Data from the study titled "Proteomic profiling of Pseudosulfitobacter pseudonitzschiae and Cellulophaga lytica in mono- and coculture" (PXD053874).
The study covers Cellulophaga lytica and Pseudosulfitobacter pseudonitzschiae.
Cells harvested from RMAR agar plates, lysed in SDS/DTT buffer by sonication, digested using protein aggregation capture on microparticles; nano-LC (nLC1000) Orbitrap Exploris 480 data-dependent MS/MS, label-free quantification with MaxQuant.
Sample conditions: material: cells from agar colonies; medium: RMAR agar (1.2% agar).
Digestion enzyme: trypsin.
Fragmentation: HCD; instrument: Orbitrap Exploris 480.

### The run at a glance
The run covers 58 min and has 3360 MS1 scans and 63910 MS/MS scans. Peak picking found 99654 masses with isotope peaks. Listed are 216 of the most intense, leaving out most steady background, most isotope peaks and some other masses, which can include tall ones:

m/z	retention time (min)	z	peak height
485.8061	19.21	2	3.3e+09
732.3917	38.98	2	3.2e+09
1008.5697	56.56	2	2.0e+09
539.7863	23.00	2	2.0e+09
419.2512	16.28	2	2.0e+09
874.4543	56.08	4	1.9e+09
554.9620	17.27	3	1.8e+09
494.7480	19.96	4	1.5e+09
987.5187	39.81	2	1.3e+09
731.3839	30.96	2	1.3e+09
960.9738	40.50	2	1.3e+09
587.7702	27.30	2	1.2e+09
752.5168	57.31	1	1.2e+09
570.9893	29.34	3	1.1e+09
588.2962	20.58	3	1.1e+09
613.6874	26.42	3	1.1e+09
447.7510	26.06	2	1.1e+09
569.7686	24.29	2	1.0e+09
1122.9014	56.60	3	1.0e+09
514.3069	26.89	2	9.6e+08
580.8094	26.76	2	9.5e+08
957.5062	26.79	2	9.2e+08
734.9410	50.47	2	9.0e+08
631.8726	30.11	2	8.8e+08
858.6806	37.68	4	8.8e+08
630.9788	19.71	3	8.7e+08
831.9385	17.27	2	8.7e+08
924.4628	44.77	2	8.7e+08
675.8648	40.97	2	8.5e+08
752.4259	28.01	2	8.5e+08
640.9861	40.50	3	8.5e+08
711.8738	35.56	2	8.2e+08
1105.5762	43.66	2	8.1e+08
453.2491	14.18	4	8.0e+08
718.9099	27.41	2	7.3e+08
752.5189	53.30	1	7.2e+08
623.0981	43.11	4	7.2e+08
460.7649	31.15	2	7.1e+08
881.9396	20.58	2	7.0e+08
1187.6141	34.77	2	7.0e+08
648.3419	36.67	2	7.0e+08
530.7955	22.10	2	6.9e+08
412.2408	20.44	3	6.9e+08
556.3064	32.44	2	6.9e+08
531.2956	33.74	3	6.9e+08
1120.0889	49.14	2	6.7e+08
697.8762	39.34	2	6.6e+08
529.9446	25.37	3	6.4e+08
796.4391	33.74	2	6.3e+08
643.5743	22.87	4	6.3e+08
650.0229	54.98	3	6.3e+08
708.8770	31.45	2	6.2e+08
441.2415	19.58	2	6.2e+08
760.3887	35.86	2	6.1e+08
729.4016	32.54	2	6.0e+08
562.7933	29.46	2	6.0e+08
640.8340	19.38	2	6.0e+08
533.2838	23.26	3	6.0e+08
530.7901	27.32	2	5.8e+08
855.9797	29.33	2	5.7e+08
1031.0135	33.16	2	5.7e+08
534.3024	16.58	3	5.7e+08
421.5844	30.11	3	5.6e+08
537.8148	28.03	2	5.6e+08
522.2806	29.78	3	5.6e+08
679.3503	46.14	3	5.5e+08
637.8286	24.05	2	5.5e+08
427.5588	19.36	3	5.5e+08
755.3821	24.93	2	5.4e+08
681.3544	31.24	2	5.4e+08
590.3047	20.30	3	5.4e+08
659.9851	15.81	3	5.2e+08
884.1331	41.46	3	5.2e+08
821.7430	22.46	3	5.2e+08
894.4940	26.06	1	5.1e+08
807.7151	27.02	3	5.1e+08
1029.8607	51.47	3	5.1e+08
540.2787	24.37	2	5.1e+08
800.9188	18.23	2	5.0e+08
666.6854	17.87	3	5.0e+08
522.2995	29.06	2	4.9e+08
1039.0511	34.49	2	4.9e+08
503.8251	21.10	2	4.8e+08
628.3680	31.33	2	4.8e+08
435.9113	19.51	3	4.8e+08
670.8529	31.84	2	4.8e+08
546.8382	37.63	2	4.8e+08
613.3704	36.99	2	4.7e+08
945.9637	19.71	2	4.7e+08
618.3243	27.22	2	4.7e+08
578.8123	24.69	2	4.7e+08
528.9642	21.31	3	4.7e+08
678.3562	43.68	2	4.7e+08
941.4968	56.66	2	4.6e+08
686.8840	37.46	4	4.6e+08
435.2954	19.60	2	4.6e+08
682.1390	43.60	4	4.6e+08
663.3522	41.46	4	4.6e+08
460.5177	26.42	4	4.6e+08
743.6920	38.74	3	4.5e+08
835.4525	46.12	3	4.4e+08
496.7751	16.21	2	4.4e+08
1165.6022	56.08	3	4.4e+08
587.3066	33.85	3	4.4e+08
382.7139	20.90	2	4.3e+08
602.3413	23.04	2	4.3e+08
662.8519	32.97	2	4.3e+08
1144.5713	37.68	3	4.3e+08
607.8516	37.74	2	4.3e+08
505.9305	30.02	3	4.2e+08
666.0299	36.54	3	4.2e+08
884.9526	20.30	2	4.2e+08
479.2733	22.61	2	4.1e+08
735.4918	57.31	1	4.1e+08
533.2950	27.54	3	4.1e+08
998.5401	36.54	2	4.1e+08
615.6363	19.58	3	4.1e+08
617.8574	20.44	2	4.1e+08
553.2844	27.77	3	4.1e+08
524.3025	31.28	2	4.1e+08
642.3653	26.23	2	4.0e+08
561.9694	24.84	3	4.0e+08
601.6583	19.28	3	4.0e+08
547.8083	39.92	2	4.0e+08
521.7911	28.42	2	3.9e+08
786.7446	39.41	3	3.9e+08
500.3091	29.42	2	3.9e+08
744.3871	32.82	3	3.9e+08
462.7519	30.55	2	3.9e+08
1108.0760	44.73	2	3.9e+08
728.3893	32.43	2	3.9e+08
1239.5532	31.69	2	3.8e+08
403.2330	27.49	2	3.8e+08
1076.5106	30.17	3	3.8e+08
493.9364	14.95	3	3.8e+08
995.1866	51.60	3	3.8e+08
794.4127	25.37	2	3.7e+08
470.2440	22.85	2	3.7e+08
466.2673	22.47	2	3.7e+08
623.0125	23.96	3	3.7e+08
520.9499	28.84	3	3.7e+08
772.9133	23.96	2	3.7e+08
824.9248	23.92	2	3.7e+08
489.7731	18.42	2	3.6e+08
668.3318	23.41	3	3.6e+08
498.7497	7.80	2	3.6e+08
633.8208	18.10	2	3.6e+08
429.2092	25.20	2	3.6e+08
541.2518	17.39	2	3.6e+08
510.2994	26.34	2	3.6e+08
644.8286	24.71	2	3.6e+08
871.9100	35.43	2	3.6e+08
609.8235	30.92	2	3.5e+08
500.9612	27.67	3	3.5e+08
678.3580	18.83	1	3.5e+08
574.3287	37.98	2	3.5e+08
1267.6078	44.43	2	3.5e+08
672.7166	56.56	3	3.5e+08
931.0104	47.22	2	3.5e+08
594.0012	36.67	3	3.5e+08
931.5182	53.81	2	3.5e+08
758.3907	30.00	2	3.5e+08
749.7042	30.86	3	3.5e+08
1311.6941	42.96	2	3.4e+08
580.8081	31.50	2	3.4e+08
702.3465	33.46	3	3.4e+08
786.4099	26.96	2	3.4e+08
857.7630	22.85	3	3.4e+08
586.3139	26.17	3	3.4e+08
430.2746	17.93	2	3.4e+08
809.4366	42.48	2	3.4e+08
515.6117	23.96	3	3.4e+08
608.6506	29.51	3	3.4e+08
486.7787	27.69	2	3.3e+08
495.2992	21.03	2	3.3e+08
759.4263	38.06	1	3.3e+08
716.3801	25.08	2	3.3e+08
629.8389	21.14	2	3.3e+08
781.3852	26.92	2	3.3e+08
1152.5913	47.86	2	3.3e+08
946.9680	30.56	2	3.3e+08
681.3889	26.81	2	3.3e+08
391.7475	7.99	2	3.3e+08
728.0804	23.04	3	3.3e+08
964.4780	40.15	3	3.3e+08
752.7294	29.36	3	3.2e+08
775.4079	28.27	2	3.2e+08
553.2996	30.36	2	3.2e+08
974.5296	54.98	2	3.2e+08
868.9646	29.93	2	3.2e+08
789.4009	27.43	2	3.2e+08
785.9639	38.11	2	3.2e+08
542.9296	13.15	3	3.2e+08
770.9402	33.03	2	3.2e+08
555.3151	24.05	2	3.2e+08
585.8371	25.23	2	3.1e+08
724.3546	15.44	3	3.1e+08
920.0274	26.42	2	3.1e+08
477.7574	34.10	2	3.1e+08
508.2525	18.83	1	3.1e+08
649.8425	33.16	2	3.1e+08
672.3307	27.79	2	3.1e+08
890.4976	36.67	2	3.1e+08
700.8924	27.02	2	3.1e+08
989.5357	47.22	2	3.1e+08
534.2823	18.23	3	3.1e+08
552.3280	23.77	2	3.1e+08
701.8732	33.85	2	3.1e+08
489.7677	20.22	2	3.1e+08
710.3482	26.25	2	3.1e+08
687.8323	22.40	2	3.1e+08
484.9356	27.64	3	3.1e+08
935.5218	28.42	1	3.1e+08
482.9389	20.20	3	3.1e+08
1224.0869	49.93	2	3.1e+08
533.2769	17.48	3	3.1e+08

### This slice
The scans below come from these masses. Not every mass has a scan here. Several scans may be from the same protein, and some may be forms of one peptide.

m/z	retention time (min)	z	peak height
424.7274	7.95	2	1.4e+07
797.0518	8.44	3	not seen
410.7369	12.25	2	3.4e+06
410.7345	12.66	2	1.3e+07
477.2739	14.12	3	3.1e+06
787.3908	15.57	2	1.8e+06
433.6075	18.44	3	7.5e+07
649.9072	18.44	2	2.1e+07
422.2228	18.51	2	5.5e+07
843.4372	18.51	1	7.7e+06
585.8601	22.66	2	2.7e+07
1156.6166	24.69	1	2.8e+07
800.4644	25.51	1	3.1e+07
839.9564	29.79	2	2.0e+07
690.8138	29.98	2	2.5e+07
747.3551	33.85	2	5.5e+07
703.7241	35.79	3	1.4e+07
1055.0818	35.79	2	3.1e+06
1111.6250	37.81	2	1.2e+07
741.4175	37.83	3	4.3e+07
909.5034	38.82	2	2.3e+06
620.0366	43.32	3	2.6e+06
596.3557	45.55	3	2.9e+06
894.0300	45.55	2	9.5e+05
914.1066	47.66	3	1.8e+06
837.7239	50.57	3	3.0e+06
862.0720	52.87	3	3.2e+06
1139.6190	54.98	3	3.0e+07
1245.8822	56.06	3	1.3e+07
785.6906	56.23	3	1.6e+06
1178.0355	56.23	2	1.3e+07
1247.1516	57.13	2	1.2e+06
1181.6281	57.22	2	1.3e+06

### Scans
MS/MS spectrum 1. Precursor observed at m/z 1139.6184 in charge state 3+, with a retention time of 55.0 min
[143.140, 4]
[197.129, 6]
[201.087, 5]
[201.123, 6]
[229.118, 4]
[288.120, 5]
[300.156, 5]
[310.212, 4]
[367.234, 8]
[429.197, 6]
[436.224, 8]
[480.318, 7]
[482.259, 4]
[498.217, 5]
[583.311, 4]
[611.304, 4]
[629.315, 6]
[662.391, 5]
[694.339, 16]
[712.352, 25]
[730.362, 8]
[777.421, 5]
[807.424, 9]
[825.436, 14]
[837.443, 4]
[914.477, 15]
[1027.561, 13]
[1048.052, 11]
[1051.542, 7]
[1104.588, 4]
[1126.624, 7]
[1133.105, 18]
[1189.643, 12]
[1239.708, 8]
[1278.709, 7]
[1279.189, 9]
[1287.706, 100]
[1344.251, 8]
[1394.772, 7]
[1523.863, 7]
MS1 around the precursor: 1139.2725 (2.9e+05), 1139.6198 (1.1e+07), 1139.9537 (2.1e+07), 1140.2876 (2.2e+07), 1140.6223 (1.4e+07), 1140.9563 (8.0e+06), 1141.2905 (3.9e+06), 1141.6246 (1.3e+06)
Assignments: 436.22 (y4), 662.39 (y6), 777.42 (y7), 914.48 (y8), 1027.56 (y9), 1126.62 (y10), 1239.71 (y11), 1523.86 (y14), 1048.05 (y21++), 1104.59 (y22++), 1133.11 (y23++), 1189.64 (y24++), 1287.71 (y26++), 1344.25 (y27++), 1394.77 (y28++), 229.12 (b2), 300.16 (b3), 429.20 (b4), 629.32 (b6), 730.36 (b7), 1278.71 (y26-H2O++), 1279.19 (y26-NH3++), 498.22 (b5-H2O), 611.30 (b6-H2O), 712.35 (b7-H2O), 825.44 (b8-H2O), 201.12 (a2), 197.13 (internal PV), 201.09 (internal AE), 288.12 (internal AES), 310.21 (internal IPV), 367.23 (internal PVIG), 480.32 (internal PVIGI)
Peptide call: EVAESLTIPVIGIGAGGDVDGQVLVIHDLLGMTK (0.99)

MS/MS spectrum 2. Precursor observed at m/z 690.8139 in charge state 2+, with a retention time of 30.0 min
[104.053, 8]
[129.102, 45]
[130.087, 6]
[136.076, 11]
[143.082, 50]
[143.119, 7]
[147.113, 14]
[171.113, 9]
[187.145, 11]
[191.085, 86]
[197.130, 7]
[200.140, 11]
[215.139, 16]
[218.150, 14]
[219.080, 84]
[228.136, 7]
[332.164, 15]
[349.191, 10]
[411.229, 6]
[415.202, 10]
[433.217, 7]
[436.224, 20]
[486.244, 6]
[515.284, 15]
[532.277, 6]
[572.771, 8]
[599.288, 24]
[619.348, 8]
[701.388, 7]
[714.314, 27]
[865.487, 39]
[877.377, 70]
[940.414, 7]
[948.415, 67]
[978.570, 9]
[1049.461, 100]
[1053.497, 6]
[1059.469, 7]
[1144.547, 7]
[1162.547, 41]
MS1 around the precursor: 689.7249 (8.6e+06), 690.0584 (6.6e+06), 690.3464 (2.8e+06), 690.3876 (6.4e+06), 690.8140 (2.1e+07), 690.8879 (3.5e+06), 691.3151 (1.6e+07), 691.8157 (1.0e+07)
Assignments: 147.11 (y1), 218.15 (y2), 349.19 (y3), 436.22 (y4), 599.29 (y5), 714.31 (y6), 877.38 (y7), 948.42 (y8), 1049.46 (y9), 1162.55 (y10), 219.08 (b2), 332.16 (b3), 433.22 (b4), 129.10 (y1-H2O), 130.09 (y1-NH3), 200.14 (y2-H2O), 572.77 (y10-H2O++), 415.20 (b4-H2O), 486.24 (b5-H2O), 191.09 (a2), 187.15 (internal LT-CO), 197.13 (internal LT-H2O), 215.14 (internal LT), 104.05 (Imm-M), 136.08 (Imm-Y)
Peptide call: SMLTAYDYSMAK (0.99)

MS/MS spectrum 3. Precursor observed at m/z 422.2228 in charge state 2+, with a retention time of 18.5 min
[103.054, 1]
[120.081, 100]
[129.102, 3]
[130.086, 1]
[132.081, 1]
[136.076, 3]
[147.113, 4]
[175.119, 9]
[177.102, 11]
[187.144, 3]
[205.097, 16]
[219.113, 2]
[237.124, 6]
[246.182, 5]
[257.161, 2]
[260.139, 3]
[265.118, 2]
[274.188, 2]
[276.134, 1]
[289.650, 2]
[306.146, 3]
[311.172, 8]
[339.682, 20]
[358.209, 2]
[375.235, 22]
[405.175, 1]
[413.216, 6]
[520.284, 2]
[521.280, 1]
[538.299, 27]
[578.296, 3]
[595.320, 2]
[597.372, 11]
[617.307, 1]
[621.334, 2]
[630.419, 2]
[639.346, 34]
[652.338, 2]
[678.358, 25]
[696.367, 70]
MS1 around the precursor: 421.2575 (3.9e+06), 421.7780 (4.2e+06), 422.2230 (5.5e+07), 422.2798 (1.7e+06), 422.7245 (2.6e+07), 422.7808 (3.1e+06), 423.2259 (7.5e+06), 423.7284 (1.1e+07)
Assignments: 175.12 (y1), 274.19 (y2), 375.24 (y3), 538.30 (y4), 639.35 (y5), 696.37 (y6), 205.10 (b2), 306.15 (b3), 257.16 (y2-NH3), 358.21 (y3-NH3), 520.28 (y4-H2O), 621.33 (y5-H2O), 311.17 (y5-H2O++), 678.36 (y6-H2O), 339.68 (y6-H2O++), 177.10 (a2), 413.22 (prec-H2O++), 237.12 (internal TY-CO), 265.12 (internal TY), 120.08 (Imm-F), 136.08 (Imm-Y)
Peptide call: FGTYTVR (0.99)

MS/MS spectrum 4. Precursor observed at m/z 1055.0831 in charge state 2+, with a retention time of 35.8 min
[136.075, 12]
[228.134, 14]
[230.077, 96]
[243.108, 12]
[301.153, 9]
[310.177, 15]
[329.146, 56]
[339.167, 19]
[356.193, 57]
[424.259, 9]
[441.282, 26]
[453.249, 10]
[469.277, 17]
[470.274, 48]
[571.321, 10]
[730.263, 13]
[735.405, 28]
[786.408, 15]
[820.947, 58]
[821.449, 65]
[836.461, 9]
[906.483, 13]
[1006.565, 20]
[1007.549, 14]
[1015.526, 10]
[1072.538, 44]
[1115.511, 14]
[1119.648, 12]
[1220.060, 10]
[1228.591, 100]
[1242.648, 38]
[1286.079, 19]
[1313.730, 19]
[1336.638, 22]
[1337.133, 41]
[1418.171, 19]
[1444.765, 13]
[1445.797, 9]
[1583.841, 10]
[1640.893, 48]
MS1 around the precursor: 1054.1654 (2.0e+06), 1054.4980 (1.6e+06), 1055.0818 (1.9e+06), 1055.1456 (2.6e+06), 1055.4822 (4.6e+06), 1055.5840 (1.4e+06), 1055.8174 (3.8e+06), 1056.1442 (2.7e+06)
Assignments: 310.18 (y2), 735.41 (y6), 836.46 (y7), 1006.57 (y9), 1119.65 (y10), 1313.73 (y12), 1444.77 (y13), 1640.89 (y15), 820.95 (y15++), 228.13 (b2), 356.19 (b4), 469.28 (b5), 339.17 (b4-NH3), 441.28 (a5), 243.11 (internal NAG), 136.08 (Imm-Y), 821.45 (y15++ iso1)
Peptide call: LNAGIPVMGHLGLTPQSIYK (0.99)

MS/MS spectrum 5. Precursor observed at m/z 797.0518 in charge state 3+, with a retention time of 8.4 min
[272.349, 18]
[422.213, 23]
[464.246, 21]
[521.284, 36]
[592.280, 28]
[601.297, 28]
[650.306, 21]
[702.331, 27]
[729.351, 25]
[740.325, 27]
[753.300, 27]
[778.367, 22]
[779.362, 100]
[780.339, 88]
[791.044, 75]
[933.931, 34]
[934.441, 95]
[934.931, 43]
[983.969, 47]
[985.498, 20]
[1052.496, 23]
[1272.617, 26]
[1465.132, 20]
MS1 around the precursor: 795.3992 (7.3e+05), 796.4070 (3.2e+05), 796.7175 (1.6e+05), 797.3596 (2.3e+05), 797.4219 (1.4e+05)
Assignments: 464.25 (y4), 601.30 (y5), 729.35 (y6), 985.50 (y8), 933.93 (y16++), 422.21 (b4), 521.28 (b5), 592.28 (y10-NH3++), 934.44 (y16++ iso1)
Peptide call: VANHVGSQHWASQQQQHTSTR via the M+2 peak (0.70); alternatively VANHVGSQ[Deamidated]HWASQQQQHTSTR via the M+1 peak (0.05); alternatively VANHVGSQHWASQ[Deamidated]QQQHTSTR via the M+1 peak (0.05)
Deamidation and a 13C precursor both add about 1 Da.

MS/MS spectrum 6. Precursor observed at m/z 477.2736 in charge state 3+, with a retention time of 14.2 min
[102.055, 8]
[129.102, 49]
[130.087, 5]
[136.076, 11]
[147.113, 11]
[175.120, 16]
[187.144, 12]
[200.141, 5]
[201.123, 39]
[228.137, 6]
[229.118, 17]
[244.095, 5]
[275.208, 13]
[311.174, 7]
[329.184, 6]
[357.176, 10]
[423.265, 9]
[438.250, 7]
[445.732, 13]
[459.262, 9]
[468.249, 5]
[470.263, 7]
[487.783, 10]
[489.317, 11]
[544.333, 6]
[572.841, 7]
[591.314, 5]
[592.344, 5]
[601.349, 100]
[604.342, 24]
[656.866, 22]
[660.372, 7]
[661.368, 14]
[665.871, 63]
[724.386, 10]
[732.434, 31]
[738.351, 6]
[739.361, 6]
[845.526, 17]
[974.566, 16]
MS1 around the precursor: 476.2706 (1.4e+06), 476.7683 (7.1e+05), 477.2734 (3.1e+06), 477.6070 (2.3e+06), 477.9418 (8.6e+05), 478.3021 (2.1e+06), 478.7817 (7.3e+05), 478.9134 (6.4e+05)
Assignments: 175.12 (y1), 489.32 (y4), 604.34 (y5), 732.43 (y6), 845.53 (y7), 423.27 (y7++), 974.57 (y8), 487.78 (y8++), 544.33 (y9++), 572.84 (y10++), 601.35 (y11++), 665.87 (y12++), 229.12 (b2), 592.34 (y11-H2O++), 656.87 (y12-H2O++), 201.12 (a2), 228.14 (internal GGI), 244.10 (internal EGG), 357.18 (internal EGGI), 102.06 (Imm-E)
Peptide call: VEGGIEIKDSVKR (0.99)

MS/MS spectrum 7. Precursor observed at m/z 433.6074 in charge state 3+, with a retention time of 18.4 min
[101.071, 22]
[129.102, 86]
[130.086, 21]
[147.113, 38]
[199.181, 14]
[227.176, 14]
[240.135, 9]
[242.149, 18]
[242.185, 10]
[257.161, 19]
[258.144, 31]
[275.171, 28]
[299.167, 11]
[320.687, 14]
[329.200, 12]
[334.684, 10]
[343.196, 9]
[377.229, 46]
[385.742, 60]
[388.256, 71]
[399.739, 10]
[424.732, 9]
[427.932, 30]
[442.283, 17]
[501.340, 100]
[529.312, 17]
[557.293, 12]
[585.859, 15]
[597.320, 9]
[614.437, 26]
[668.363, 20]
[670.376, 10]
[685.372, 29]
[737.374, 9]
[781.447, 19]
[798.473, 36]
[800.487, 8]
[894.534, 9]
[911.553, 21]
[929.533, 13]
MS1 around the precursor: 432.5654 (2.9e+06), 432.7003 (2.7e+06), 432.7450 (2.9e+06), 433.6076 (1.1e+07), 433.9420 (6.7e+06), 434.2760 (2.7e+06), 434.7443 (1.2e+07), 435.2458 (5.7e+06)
Assignments: 147.11 (y1), 275.17 (y2), 388.26 (y3), 501.34 (y4), 800.49 (y7), 929.53 (y8), 529.31 (y9++), 585.86 (y10++), 242.19 (b2), 343.20 (b6++), 798.47 (b7), 399.74 (b7++), 911.55 (b8), 129.10 (y1-H2O), 130.09 (y1-NH3), 257.16 (y2-H2O), 258.14 (y2-NH3), 597.32 (b5-NH3), 299.17 (b5-NH3++), 668.36 (b6-NH3), 334.68 (b6-NH3++), 781.45 (b7-NH3), 894.53 (b8-NH3), 427.93 (prec-NH3+++), 199.18 (internal LL-CO), 227.18 (internal LL), 242.15 (internal LQ), 101.07 (Imm-Q)
Peptide call: KLKEDALLLQK (0.99)

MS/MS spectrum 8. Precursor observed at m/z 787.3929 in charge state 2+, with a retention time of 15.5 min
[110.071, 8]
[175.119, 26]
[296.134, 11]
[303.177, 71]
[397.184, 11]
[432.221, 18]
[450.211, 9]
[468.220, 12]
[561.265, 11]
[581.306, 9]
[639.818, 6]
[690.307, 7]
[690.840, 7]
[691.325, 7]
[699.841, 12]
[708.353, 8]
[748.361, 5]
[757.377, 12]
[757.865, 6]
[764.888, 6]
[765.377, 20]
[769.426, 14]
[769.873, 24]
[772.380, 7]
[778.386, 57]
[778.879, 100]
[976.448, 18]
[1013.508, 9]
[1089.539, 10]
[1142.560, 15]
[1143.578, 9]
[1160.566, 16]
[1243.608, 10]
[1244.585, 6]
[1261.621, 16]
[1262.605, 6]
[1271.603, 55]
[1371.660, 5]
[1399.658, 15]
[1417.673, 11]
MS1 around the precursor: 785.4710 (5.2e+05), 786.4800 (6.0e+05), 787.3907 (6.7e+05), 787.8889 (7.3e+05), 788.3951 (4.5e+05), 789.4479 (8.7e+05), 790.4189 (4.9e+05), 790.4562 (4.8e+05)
Assignments: no assignments
Peptide call: no reliable match

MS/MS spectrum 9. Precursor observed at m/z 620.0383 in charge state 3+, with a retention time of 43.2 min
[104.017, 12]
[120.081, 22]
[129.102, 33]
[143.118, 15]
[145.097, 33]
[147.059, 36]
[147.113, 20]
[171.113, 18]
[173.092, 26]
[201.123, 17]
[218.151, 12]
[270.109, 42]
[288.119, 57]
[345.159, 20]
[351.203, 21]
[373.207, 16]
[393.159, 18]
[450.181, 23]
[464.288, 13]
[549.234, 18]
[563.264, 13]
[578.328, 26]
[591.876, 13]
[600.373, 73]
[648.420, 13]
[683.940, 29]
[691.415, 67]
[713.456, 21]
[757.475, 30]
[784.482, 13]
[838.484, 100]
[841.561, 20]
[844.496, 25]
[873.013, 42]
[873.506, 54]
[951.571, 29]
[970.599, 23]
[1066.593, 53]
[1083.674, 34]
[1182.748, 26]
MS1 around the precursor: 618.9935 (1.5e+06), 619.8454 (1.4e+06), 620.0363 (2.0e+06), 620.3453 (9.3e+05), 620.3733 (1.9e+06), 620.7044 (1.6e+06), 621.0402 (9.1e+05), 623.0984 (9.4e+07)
Assignments: 147.11 (y1), 218.15 (y2), 600.37 (y6), 713.46 (y7), 841.56 (y8), 970.60 (y9), 1083.67 (y10), 1182.75 (y11), 591.88 (y11++), 648.42 (y12++), 683.94 (y13++), 757.48 (y14++), 844.50 (y15++), 873.01 (y16++), 171.11 (b2), 345.16 (b3), 563.26 (b5), 129.10 (y1-H2O), 201.12 (y2-NH3), 143.12 (a2), 145.10 (internal AT-CO), 173.09 (internal AT), 393.16 (internal C[+71.0371]FA), 450.18 (internal GC[+71.0371]FA), 120.08 (Imm-F), 873.51 (y16++ iso1)
Peptide call: LGC[+71.0371]FAIVLEKIPATLAK (0.90)

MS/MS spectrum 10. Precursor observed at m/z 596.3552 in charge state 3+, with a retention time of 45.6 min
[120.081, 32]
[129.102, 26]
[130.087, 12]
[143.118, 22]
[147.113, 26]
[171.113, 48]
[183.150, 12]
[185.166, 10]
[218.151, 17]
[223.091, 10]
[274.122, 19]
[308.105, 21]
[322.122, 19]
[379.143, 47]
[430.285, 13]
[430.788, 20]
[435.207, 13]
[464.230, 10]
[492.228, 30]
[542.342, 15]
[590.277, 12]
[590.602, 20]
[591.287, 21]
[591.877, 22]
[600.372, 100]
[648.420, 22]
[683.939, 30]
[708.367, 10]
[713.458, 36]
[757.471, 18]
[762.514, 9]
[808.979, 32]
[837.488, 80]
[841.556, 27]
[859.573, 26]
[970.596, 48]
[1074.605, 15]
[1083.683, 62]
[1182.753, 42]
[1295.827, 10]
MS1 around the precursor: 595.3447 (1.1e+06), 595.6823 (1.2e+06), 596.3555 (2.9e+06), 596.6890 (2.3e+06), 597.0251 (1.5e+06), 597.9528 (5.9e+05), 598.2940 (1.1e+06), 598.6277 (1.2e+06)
Relative to scan 9, this peptide measures about 71.05 Da lighter. Recurring here: that scan's y8, y9, y10, y11, y11++, y12++, y13++ and y14++. Moved by the same mass, divided by the ion's charge: scan 9's y15++ to 808.98, y16++ to 837.49.
Assignments: 147.11 (y1), 218.15 (y2), 600.37 (y6), 713.46 (y7), 841.56 (y8), 970.60 (y9), 1083.68 (y10), 542.34 (y10++), 1182.75 (y11), 591.88 (y11++), 1295.83 (y12), 648.42 (y12++), 683.94 (y13++), 757.47 (y14++), 808.98 (y15++), 837.49 (y16++), 171.11 (b2), 274.12 (b3), 492.23 (b5), 1074.61 (b10), 129.10 (y1-H2O), 130.09 (y1-NH3), 143.12 (a2), 464.23 (a5), 308.11 (internal GCF), 322.12 (internal CFA), 379.14 (internal GCFA), 435.21 (internal CFAI), 120.08 (Imm-F)
Peptide call: LGCFAIVLEKIPATLAK (0.90)

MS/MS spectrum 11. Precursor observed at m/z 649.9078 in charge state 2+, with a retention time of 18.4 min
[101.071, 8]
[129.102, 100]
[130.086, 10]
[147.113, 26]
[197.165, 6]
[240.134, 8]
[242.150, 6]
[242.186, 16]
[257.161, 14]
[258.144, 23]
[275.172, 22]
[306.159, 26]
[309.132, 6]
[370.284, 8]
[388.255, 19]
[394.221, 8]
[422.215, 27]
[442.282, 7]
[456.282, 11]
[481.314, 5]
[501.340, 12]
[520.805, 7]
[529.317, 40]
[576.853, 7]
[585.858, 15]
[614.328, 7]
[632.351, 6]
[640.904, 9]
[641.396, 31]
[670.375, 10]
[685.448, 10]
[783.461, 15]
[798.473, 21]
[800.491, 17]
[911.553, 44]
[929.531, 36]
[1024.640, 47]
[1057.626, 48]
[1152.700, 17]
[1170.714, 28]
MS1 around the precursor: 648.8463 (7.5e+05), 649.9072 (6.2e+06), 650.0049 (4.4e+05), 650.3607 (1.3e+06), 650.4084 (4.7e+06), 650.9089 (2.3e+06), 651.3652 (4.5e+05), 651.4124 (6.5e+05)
The same neutral mass as scan 7, in a different charge state and at about the same time. Shared peaks include that scan's y1, y2, y3, y4, y7, y8, y9++ and y10++.
Assignments: 147.11 (y1), 275.17 (y2), 388.26 (y3), 501.34 (y4), 800.49 (y7), 929.53 (y8), 1057.63 (y9), 529.32 (y9++), 1170.71 (y10), 585.86 (y10++), 242.19 (b2), 370.28 (b3), 798.47 (b7), 911.55 (b8), 456.28 (b8++), 1024.64 (b9), 1152.70 (b10), 576.85 (b10++), 129.10 (y1-H2O), 130.09 (y1-NH3), 257.16 (y2-H2O), 258.14 (y2-NH3), 783.46 (y7-NH3), 520.81 (y9-NH3++), 481.31 (b4-H2O), 640.90 (prec-H2O++), 641.40 (prec-NH3++), 242.15 (internal LQ), 101.07 (Imm-Q)
Peptide call: KLKEDALLLQK (0.99)

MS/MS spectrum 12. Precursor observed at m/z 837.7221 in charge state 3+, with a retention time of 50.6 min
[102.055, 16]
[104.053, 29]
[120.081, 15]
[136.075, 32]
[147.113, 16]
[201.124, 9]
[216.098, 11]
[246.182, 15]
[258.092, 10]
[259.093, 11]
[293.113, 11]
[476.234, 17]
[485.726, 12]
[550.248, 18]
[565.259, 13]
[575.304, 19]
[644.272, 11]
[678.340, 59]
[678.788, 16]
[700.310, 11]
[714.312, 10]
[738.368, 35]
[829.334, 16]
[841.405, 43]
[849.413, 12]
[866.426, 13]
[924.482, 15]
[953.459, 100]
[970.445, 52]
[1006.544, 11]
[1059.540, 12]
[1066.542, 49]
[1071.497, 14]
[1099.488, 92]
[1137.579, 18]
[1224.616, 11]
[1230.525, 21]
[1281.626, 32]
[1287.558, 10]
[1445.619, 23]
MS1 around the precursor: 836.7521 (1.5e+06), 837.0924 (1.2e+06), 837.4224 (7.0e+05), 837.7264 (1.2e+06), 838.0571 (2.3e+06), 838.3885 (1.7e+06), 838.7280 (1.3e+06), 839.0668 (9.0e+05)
Assignments: 147.11 (y1), 246.18 (y2), 476.23 (y4), 575.30 (y5), 738.37 (y6), 866.43 (y7), 953.46 (y8), 1066.54 (y9), 1137.58 (y10), 1224.62 (y11), 1281.63 (y12), 565.26 (b4), 678.34 (b5), 841.41 (b6), 970.45 (b7), 485.73 (b7++), 1099.49 (b8), 550.25 (b8++), 1230.53 (b9), 1287.56 (b10), 644.27 (b10++), 1445.62 (b12), 678.79 (b11-H2O++), 714.31 (b12-H2O++), 1071.50 (a8), 201.12 (internal IS), 216.10 (internal SQ), 259.09 (internal EE), 293.11 (internal YE), 102.06 (Imm-E), 104.05 (Imm-M), 136.08 (Imm-Y)
Peptide call: RYMNLYEEMGSAISQYVDDVK (0.99)

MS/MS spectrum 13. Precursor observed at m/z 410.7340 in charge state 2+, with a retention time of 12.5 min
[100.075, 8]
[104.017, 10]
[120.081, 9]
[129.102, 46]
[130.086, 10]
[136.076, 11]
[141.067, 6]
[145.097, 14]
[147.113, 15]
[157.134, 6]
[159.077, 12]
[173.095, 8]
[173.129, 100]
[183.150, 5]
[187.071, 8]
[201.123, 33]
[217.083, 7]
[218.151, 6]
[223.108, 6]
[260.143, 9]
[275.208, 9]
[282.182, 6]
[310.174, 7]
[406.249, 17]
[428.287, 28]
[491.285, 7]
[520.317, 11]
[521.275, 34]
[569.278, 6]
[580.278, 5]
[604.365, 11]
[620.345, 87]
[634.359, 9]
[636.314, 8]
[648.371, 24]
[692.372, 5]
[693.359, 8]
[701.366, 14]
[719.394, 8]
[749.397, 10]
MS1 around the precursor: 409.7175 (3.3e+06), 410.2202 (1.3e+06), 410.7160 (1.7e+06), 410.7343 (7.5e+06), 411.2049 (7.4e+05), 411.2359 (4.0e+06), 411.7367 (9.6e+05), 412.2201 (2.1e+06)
Assignments: 147.11 (y1), 275.21 (y2), 406.25 (y3), 521.28 (y4), 620.35 (y5), 201.12 (b2), 129.10 (y1-H2O), 130.09 (y1-NH3), 282.18 (b3-H2O), 173.13 (a2), 260.14 (internal MK)
Peptide call: SLVDMKK (0.99)

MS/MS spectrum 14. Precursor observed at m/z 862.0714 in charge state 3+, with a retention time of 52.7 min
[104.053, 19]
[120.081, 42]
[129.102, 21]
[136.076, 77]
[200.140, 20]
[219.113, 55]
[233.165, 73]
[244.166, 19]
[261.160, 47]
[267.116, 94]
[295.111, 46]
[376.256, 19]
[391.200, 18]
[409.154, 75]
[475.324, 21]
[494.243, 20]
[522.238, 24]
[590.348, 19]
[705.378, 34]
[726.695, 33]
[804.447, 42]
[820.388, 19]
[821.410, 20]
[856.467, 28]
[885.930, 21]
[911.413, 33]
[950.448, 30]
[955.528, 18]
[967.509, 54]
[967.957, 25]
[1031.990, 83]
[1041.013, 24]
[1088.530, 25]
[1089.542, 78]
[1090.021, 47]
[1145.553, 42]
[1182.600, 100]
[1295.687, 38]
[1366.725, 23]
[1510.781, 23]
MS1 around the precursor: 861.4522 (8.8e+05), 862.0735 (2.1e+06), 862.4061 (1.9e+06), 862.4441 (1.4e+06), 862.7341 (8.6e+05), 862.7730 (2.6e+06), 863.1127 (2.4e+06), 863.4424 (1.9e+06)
Assignments: 376.26 (y3), 475.32 (y4), 590.35 (y5), 705.38 (y6), 804.45 (y7), 967.51 (y8), 1182.60 (y10), 1295.69 (y11), 1366.73 (y12), 1510.78 (y14), 821.41 (y15++), 885.93 (y16++), 950.45 (y17++), 1031.99 (y18++), 1088.53 (y19++), 1145.55 (y20++), 295.11 (b2), 409.15 (b3), 522.24 (b4), 129.10 (y1-H2O), 267.12 (a2), 494.24 (a4), 391.20 (internal NLY), 104.05 (Imm-M), 136.08 (Imm-Y)
Peptide call: YMNLYEEMGSAISQYVDDVKTK (0.99)

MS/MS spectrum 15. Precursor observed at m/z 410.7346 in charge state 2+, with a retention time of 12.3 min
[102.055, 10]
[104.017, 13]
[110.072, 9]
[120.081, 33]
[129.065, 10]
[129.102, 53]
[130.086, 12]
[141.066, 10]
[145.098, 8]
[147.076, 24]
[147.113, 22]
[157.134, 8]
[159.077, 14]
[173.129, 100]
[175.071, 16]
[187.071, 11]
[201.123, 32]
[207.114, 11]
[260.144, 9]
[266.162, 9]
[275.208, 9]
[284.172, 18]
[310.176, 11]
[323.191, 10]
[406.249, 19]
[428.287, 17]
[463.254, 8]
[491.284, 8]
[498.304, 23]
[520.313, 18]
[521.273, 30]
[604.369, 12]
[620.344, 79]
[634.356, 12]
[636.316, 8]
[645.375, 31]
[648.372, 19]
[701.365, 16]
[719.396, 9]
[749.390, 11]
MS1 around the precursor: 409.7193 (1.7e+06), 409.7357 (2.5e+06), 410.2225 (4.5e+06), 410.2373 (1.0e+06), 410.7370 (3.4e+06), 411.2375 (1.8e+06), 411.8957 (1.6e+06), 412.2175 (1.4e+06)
Same precursor as scan 13 and at about the same time. Recurring here: scan 13's b2, y1, y2, y3, y4 and y5.
Assignments: 147.11 (y1), 275.21 (y2), 406.25 (y3), 521.27 (y4), 620.34 (y5), 201.12 (b2), 129.10 (y1-H2O), 130.09 (y1-NH3), 173.13 (a2)
Peptide call: SLVDMKK (0.99)

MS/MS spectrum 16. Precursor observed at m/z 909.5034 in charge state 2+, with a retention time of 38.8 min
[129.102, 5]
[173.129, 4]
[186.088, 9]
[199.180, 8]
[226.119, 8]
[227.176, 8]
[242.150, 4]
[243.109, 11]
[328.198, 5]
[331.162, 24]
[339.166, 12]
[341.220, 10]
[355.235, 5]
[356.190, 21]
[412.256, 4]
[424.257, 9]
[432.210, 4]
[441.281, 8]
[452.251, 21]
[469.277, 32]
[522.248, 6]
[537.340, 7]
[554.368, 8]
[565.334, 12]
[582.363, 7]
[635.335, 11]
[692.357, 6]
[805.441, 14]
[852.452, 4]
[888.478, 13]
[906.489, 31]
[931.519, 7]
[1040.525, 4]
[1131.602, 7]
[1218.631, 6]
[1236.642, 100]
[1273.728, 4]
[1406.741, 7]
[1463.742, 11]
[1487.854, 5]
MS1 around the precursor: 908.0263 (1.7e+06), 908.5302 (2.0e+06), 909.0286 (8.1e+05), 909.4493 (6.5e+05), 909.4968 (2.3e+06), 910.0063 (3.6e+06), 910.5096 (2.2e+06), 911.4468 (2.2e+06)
Assignments: 331.16 (y3), 432.21 (y4), 852.45 (y8), 1040.53 (y10), 1236.64 (y12), 1406.74 (y14), 227.18 (b2), 341.22 (b3), 412.26 (b4), 469.28 (b5), 582.36 (b6), 1487.85 (b15), 1218.63 (y12-H2O), 452.25 (b5-NH3), 565.33 (b6-NH3), 199.18 (a2), 441.28 (a5), 554.37 (a6), 186.09 (internal NA), 226.12 (internal PQ), 242.15 (internal AGI), 243.11 (internal NAG), 522.25 (internal PVMGH), 635.34 (internal PVMGHL)
Peptide call: ILNAGIPVMGHLGLTPQS (0.99)

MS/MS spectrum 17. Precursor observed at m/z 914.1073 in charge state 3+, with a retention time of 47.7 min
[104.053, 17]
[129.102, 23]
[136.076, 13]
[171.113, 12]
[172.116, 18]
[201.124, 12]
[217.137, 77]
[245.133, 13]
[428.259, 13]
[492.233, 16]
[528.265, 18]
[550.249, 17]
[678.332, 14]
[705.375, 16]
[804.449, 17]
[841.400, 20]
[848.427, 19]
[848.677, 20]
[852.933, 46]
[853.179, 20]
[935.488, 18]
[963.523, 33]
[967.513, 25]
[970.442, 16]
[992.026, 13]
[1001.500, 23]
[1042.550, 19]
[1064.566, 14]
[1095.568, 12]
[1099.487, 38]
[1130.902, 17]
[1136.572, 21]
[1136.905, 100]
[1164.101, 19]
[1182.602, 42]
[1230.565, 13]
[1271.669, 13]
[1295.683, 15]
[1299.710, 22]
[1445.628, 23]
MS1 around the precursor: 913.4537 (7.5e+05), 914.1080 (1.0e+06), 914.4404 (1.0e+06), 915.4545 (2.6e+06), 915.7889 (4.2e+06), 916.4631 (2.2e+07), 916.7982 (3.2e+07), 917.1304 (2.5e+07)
Against scan 14, the neutral mass is about 156.11 Da heavier. The peaks in common include that scan's y6, y7, y8, y10 and y11. Shifted by that mass: that scan's b4 to 678.33 (b5 here).
Assignments: 705.38 (y6), 804.45 (y7), 967.51 (y8), 1095.57 (y9), 1182.60 (y10), 1295.68 (y11), 678.33 (b5), 841.40 (b6), 970.44 (b7), 1099.49 (b8), 550.25 (b8++), 1445.63 (b12), 129.10 (y1-H2O), 104.05 (Imm-M), 136.08 (Imm-Y)
Peptide call: RYMNLYEEMGSAISQYVDDVKTK (0.90)

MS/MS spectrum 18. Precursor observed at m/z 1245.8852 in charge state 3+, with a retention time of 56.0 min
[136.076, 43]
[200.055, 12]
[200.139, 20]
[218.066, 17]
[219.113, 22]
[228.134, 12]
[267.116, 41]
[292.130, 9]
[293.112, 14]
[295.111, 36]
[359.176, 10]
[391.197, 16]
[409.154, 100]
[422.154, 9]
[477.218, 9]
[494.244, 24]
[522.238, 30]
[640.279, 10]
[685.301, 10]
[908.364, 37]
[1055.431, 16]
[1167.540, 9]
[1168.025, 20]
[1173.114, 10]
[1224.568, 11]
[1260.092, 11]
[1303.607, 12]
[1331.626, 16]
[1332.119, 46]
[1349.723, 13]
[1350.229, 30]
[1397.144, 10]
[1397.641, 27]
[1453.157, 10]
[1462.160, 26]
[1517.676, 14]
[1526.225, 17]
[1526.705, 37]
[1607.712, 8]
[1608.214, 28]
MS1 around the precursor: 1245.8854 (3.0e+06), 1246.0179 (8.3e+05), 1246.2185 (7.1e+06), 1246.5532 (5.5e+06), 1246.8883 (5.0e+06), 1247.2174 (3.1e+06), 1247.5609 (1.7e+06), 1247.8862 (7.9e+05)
Against scan 14, the neutral mass is about 1151.44 Da heavier. Recurring here: scan 14's b2, b3 and b4. Moved by the same mass, divided by the ion's charge: that scan's y15++ to 1397.14 (y24++ here), y18++ to 1607.71 (y27++ here).
Assignments: 908.36 (y7), 1055.43 (y8), 1397.14 (y24++), 1607.71 (y27++), 295.11 (b2), 409.15 (b3), 522.24 (b4), 685.30 (b5), 292.13 (y2-H2O), 293.11 (y2-NH3), 422.15 (y3-NH3), 1517.68 (y26-NH3++), 1332.12 (b23-H2O++), 267.12 (a2), 494.24 (a4), 200.14 (internal NL-CO), 228.13 (internal NL), 359.18 (internal MNL), 391.20 (internal NLY), 136.08 (Imm-Y), 1397.64 (y24++ iso1), 1608.21 (y27++ iso1)
Peptide call: YMNLYEEMGSAISQYVDDVKTKDFPNEEEQY (0.90)

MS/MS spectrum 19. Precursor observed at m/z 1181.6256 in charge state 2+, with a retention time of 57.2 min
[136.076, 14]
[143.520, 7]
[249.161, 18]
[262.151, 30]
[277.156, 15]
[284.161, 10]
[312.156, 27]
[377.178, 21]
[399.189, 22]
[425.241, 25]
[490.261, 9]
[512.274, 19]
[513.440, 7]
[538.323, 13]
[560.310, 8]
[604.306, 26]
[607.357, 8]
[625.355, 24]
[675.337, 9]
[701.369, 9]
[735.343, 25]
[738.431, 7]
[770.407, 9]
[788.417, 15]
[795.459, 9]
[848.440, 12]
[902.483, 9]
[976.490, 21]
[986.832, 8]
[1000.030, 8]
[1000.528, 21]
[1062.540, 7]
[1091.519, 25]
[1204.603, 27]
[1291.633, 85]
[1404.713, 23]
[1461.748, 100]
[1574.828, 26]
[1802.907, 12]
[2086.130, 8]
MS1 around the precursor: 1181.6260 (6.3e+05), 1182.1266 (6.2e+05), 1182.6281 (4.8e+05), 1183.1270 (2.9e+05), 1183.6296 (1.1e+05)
Assignments: 262.15 (y2), 377.18 (y3), 490.26 (y4), 604.31 (y5), 735.34 (y6), 848.44 (y7), 976.49 (y8), 1091.52 (y9), 1204.60 (y10), 1291.63 (y11), 1404.71 (y12), 1461.75 (y13), 1574.83 (y14), 1000.03 (y18++), 277.16 (b2), 560.31 (b5), 675.34 (b6), 788.42 (b7), 770.41 (b7-H2O), 249.16 (a2), 284.16 (internal SPV), 312.16 (internal PVD), 399.19 (internal SPVD), 425.24 (internal PVDL), 538.32 (internal PVDLL), 136.08 (Imm-Y)
Peptide call: YISPVDLLGISLDQLMNLDSR (0.99)

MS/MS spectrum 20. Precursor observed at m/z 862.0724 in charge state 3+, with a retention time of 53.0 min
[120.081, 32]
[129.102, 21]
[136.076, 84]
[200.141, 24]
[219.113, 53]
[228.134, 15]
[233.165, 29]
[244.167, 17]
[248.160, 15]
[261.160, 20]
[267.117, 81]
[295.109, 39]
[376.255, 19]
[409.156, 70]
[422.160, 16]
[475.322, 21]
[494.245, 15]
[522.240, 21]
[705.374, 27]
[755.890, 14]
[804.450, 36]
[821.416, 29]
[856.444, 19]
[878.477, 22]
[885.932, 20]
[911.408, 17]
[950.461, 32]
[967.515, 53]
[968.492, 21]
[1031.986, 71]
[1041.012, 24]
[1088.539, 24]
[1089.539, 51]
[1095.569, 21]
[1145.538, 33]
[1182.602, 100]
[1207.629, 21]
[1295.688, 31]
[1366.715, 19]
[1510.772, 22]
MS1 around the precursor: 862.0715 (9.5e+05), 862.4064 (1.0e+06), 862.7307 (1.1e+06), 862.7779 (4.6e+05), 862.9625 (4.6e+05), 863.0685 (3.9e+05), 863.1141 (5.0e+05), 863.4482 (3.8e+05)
The same precursor as scan 14 and at about the same time. Shared peaks include scan 14's y12, y14, y15++, y16++, y17++, y18++, y19++ and y20++.
Assignments: 248.16 (y2), 376.26 (y3), 475.32 (y4), 705.37 (y6), 804.45 (y7), 967.52 (y8), 1095.57 (y9), 1182.60 (y10), 1295.69 (y11), 1366.72 (y12), 1510.77 (y14), 755.89 (y14++), 821.42 (y15++), 885.93 (y16++), 950.46 (y17++), 1031.99 (y18++), 1088.54 (y19++), 1145.54 (y20++), 295.11 (b2), 409.16 (b3), 522.24 (b4), 129.10 (y1-H2O), 267.12 (a2), 494.25 (a4), 200.14 (internal NL-CO), 228.13 (internal NL), 136.08 (Imm-Y)
Peptide call: YMNLYEEMGSAISQYVDDVKTK (0.99)

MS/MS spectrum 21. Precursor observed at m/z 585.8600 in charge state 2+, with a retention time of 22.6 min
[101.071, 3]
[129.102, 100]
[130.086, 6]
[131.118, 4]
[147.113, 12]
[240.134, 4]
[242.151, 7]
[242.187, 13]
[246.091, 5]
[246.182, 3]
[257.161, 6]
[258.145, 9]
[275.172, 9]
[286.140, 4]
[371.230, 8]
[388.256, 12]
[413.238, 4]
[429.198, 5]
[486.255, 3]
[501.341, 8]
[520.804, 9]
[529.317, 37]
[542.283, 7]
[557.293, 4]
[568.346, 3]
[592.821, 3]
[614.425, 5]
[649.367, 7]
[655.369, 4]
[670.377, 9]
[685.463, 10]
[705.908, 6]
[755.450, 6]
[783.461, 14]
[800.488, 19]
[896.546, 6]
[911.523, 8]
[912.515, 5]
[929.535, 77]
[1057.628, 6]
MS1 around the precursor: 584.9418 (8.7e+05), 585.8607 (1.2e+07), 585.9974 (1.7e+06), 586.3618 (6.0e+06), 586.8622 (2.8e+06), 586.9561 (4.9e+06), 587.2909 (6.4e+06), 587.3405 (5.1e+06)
Against scan 7, the neutral mass is about 128.09 Da lighter. Recurring here: that scan's y1, y2, y3, y4, y7, y8 and y9++. Shifted by that mass: scan 7's b7 to 670.38 (b6 here), b8 to 783.46 (b7 here).
Assignments: 147.11 (y1), 275.17 (y2), 388.26 (y3), 501.34 (y4), 614.43 (y5), 685.46 (y6), 800.49 (y7), 929.54 (y8), 1057.63 (y9), 529.32 (y9++), 242.19 (b2), 371.23 (b3), 486.26 (b4), 557.29 (b5), 670.38 (b6), 783.46 (b7), 896.55 (b8), 129.10 (y1-H2O), 130.09 (y1-NH3), 257.16 (y2-H2O), 258.15 (y2-NH3), 911.52 (y8-H2O), 520.80 (y9-NH3++), 242.15 (internal LQ), 413.24 (internal DALL), 429.20 (internal EDAL), 101.07 (Imm-Q)
Peptide call: LKEDALLLQK (0.99)

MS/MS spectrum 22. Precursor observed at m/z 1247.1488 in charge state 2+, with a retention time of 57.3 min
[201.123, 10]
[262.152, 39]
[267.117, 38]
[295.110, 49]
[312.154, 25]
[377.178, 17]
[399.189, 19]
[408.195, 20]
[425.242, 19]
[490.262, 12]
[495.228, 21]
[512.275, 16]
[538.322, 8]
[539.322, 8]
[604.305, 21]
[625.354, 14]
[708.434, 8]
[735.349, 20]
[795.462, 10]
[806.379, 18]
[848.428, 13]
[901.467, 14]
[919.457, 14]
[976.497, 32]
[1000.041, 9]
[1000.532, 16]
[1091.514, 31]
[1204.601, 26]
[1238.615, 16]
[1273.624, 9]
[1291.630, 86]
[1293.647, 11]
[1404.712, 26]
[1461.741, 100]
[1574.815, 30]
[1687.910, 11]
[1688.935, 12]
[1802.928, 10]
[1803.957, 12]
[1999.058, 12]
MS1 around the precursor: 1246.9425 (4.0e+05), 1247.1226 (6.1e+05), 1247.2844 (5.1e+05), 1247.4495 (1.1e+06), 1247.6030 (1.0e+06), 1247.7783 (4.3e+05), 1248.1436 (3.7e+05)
Against scan 19, the neutral mass is about 131.05 Da heavier. The peaks in common include scan 19's y8, y9, y10, y11, y12, y13, y14 and y18++. Moved by the same mass: scan 19's b2 to 408.20 (b3 here), b6 to 806.38 (b7 here), b7 to 919.46 (b8 here).
Assignments: 262.15 (y2), 377.18 (y3), 490.26 (y4), 604.31 (y5), 735.35 (y6), 848.43 (y7), 976.50 (y8), 1091.51 (y9), 1204.60 (y10), 1291.63 (y11), 1404.71 (y12), 1461.74 (y13), 1574.82 (y14), 1687.91 (y15), 1802.93 (y16), 1999.06 (y18), 1000.04 (y18++), 295.11 (b2), 408.20 (b3), 495.23 (b4), 806.38 (b7), 919.46 (b8), 1273.62 (y11-H2O), 267.12 (a2), 1238.62 (prec-NH3++), 201.12 (internal IS), 312.15 (internal PVD), 399.19 (internal SPVD), 425.24 (internal PVDL), 538.32 (internal PVDLL)
Peptide call: MYISPVDLLGISLDQLMNLDSR (0.99)

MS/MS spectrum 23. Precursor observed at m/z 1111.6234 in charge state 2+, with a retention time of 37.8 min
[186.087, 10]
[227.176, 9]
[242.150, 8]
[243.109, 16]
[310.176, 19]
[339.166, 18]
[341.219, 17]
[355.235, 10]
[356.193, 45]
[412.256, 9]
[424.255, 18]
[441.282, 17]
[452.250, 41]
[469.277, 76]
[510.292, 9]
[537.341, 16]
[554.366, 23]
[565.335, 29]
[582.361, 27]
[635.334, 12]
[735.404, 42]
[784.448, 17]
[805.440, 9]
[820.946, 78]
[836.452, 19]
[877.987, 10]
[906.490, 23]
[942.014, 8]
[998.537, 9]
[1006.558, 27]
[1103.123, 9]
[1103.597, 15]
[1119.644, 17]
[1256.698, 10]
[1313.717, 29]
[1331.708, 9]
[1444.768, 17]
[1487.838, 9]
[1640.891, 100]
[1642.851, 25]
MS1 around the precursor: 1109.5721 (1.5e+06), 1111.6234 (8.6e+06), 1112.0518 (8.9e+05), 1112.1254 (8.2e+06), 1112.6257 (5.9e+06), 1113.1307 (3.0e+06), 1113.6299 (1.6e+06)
Compared with scan 4, the neutral mass is about 113.08 Da heavier. Recurring here: that scan's y6, y7, y9, y10, y12, y13, y15 and y15++. Shifted by that mass: that scan's b2 to 341.22 (b3 here), b4 to 469.28 (b5 here), b5 to 582.36 (b6 here).
Assignments: 310.18 (y2), 510.29 (y4), 735.40 (y6), 836.45 (y7), 1006.56 (y9), 1119.64 (y10), 1256.70 (y11), 1313.72 (y12), 1444.77 (y13), 1640.89 (y15), 820.95 (y15++), 998.54 (y19++), 227.18 (b2), 341.22 (b3), 412.26 (b4), 469.28 (b5), 582.36 (b6), 1103.60 (b11), 1487.84 (b15), 452.25 (b5-NH3), 565.34 (b6-NH3), 441.28 (a5), 554.37 (a6), 186.09 (internal NA), 242.15 (internal AGI), 243.11 (internal NAG), 356.19 (internal LNAG), 635.33 (internal PVMGHL)
Peptide call: ILNAGIPVMGHLGLTPQSIYK (0.99)

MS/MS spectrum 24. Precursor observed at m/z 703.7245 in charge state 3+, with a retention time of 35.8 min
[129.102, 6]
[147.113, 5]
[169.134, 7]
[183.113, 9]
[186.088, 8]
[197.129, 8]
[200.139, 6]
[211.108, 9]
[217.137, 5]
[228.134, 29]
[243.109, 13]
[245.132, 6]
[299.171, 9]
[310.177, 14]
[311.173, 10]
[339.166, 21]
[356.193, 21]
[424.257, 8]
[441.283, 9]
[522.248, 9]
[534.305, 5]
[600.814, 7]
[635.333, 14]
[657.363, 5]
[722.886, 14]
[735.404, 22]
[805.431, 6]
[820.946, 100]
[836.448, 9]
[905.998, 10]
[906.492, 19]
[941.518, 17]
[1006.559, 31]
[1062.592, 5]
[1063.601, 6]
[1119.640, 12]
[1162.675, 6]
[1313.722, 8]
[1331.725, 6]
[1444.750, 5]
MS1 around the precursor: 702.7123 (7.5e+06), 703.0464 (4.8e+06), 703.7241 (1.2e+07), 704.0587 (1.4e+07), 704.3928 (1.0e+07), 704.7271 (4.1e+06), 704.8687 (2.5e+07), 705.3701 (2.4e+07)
The same neutral mass as scan 4, at another charge and at about the same time. Recurring here: that scan's y2, y6, y7, y9, y10, y12, y13 and y15++.
Assignments: 147.11 (y1), 310.18 (y2), 735.40 (y6), 836.45 (y7), 1006.56 (y9), 1119.64 (y10), 1313.72 (y12), 657.36 (y12++), 1444.75 (y13), 722.89 (y13++), 820.95 (y15++), 906.00 (y17++), 941.52 (y18++), 228.13 (b2), 299.17 (b3), 356.19 (b4), 129.10 (y1-H2O), 211.11 (b2-NH3), 339.17 (b4-NH3), 200.14 (a2), 169.13 (internal PV-CO), 186.09 (internal NA), 197.13 (internal PV), 243.11 (internal NAG), 522.25 (internal PVMGH), 635.33 (internal PVMGHL), 906.49 (y17++ iso1)
Peptide call: LNAGIPVMGHLGLTPQSIYK (0.99)

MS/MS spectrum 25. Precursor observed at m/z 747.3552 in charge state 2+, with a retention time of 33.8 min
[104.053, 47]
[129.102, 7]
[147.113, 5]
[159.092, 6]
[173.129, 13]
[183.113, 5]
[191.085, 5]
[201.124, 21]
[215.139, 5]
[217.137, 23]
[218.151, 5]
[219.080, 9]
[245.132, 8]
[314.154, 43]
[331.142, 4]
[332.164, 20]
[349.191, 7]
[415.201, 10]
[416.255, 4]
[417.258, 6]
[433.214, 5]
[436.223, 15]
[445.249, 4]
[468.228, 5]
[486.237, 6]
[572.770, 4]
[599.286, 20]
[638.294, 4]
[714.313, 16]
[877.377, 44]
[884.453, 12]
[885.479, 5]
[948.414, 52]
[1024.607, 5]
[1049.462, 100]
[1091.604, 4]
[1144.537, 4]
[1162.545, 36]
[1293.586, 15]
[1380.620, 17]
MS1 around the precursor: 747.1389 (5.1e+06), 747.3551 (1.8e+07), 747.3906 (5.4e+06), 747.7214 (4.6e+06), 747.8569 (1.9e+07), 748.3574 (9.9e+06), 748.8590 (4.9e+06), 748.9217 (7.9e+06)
Against scan 2, this peptide measures about 113.08 Da heavier. Shared peaks include scan 2's y3, y4, y5, y6, y7, y8, y9 and y10. Moved by the same mass: scan 2's b2 to 332.16 (b3 here), b3 to 445.25 (b4 here).
Assignments: 147.11 (y1), 218.15 (y2), 349.19 (y3), 436.22 (y4), 599.29 (y5), 714.31 (y6), 877.38 (y7), 948.41 (y8), 1049.46 (y9), 1162.55 (y10), 1293.59 (y11), 1380.62 (y12), 201.12 (b2), 332.16 (b3), 445.25 (b4), 129.10 (y1-H2O), 1144.54 (y10-H2O), 572.77 (y10-H2O++), 638.29 (y11-H2O++), 183.11 (b2-H2O), 314.15 (b3-H2O), 173.13 (a2), 191.09 (internal SM-CO), 215.14 (internal LT), 217.14 (internal ML-CO), 219.08 (internal SM), 245.13 (internal ML), 433.21 (internal SMLT), 104.05 (Imm-M)
Peptide call: ISMLTAYDYSMAK (0.99)

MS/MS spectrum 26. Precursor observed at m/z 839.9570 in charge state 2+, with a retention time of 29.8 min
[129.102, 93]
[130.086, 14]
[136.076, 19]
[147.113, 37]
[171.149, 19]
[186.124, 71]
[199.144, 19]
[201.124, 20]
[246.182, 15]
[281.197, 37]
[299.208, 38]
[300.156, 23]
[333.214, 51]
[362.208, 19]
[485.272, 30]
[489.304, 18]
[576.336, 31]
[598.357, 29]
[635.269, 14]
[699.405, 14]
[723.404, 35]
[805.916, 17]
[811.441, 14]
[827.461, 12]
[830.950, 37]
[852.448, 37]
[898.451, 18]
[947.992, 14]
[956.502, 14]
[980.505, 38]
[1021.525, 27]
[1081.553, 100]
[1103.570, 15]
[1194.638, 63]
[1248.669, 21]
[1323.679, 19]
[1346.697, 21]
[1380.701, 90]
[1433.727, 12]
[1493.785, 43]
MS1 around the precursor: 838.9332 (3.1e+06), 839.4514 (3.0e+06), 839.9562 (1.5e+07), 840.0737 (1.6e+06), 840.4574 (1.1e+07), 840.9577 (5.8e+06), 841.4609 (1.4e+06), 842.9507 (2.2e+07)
Assignments: 147.11 (y1), 489.30 (y4), 576.34 (y5), 201.12 (b2), 1103.57 (b10), 129.10 (y1-H2O), 130.09 (y1-NH3), 830.95 (prec-H2O++)
Peptide call: SITNVM[Oxidation]TQLVSTIQK (0.25)

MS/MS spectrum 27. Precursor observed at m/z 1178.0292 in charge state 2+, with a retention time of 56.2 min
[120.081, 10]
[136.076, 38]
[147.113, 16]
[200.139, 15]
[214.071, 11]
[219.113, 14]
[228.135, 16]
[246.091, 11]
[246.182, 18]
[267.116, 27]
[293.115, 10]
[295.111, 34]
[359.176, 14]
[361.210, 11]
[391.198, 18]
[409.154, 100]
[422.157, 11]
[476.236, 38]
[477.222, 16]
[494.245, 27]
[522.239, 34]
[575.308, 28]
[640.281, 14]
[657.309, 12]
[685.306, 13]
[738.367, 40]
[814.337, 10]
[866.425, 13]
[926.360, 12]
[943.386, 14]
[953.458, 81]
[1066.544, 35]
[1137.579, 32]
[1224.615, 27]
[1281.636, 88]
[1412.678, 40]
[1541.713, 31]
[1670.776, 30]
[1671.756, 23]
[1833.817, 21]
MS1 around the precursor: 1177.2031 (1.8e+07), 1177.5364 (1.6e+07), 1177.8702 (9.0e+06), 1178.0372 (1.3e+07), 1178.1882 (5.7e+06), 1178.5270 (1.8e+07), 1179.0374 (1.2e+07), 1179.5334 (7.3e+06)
Against scan 12, the neutral mass is about 156.10 Da lighter. Recurring here: scan 12's y5, y6, y7, y8, y9, y10, y11 and y12. Moved by the same mass: scan 12's b4 to 409.15 (b3 here), b5 to 522.24 (b4 here), b6 to 685.31 (b5 here), b7 to 814.34 (b6 here), b8 to 943.39 (b7 here).
Assignments: 147.11 (y1), 246.18 (y2), 361.21 (y3), 476.24 (y4), 575.31 (y5), 738.37 (y6), 866.43 (y7), 953.46 (y8), 1066.54 (y9), 1137.58 (y10), 1224.62 (y11), 1281.64 (y12), 1412.68 (y13), 1541.71 (y14), 1670.78 (y15), 1833.82 (y16), 295.11 (b2), 409.15 (b3), 522.24 (b4), 685.31 (b5), 814.34 (b6), 943.39 (b7), 926.36 (b7-NH3), 267.12 (a2), 494.25 (a4), 657.31 (a5), 200.14 (internal NL-CO), 228.14 (internal NL), 246.09 (internal MN), 293.12 (internal YE), 359.18 (internal MNL), 391.20 (internal NLY), 422.16 (internal YEE), 136.08 (Imm-Y)
Peptide call: YMNLYEEMGSAISQYVDDVK (0.99)

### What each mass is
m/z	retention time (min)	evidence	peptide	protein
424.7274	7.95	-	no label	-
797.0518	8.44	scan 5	VANHVGSQHWASQQQQHTSTR via the M+2 peak (uncertain)	Uncharacterized protein (F0REW9)
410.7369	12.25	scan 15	SLVDMKK	panB
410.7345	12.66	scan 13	SLVDMKK	panB
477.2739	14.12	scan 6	VEGGIEIKDSVKR	panB
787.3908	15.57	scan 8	no label	-
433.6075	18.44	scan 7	KLKEDALLLQK	panB
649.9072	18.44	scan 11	KLKEDALLLQK	panB
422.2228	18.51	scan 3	FGTYTVR	panB
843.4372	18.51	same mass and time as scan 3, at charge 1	FGTYTVR	panB
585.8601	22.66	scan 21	LKEDALLLQK	panB
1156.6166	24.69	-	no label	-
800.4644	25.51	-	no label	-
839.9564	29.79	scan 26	SITNVM[Oxidation]TQLVSTIQK (only a guess)	-
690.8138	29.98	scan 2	SMLTAYDYSMAK	panB
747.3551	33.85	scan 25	ISMLTAYDYSMAK	panB
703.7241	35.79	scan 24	LNAGIPVMGHLGLTPQSIYK	panB
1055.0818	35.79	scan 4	LNAGIPVMGHLGLTPQSIYK	panB
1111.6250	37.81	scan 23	ILNAGIPVMGHLGLTPQSIYK	panB
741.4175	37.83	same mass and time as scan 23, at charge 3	ILNAGIPVMGHLGLTPQSIYK	panB
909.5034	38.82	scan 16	ILNAGIPVMGHLGLTPQS	panB
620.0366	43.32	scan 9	LGC[+71.0371]FAIVLEKIPATLAK	panB
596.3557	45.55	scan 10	LGCFAIVLEKIPATLAK	panB
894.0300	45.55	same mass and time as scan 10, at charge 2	LGCFAIVLEKIPATLAK	panB
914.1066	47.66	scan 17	RYMNLYEEMGSAISQYVDDVKTK	panB
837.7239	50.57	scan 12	RYMNLYEEMGSAISQYVDDVK	panB
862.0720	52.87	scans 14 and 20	YMNLYEEMGSAISQYVDDVKTK	panB
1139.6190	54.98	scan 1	EVAESLTIPVIGIGAGGDVDGQVLVIHDLLGMTK	panB
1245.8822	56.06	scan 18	YMNLYEEMGSAISQYVDDVKTKDFPNEEEQY	panB
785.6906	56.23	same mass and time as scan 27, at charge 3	YMNLYEEMGSAISQYVDDVK	panB
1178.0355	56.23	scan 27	YMNLYEEMGSAISQYVDDVK	panB
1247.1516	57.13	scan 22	MYISPVDLLGISLDQLMNLDSR	Uncharacterized protein (F0REW9)
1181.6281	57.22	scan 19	YISPVDLLGISLDQLMNLDSR	Uncharacterized protein (F0REW9)

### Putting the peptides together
- Scans 1, 2, 3, 4, 6, 7, 9, 10, 11, 12, 13, 14, 15, 16, 17, 18, 20, 21, 23, 24, 25 and 27: 17 peptides of 3-methyl-2-oxobutanoate hydroxymethyltransferase (panB, F0RAC9). These scans cover residues 15-21, 26-38, 122-162, 171-232 and 241-272 of its 272 residues.
- Scans 5, 19 and 22: 3 peptides of Uncharacterized protein (Celly_2123, F0REW9). These scans cover residues 1-22 and 246-266 of its 698 residues.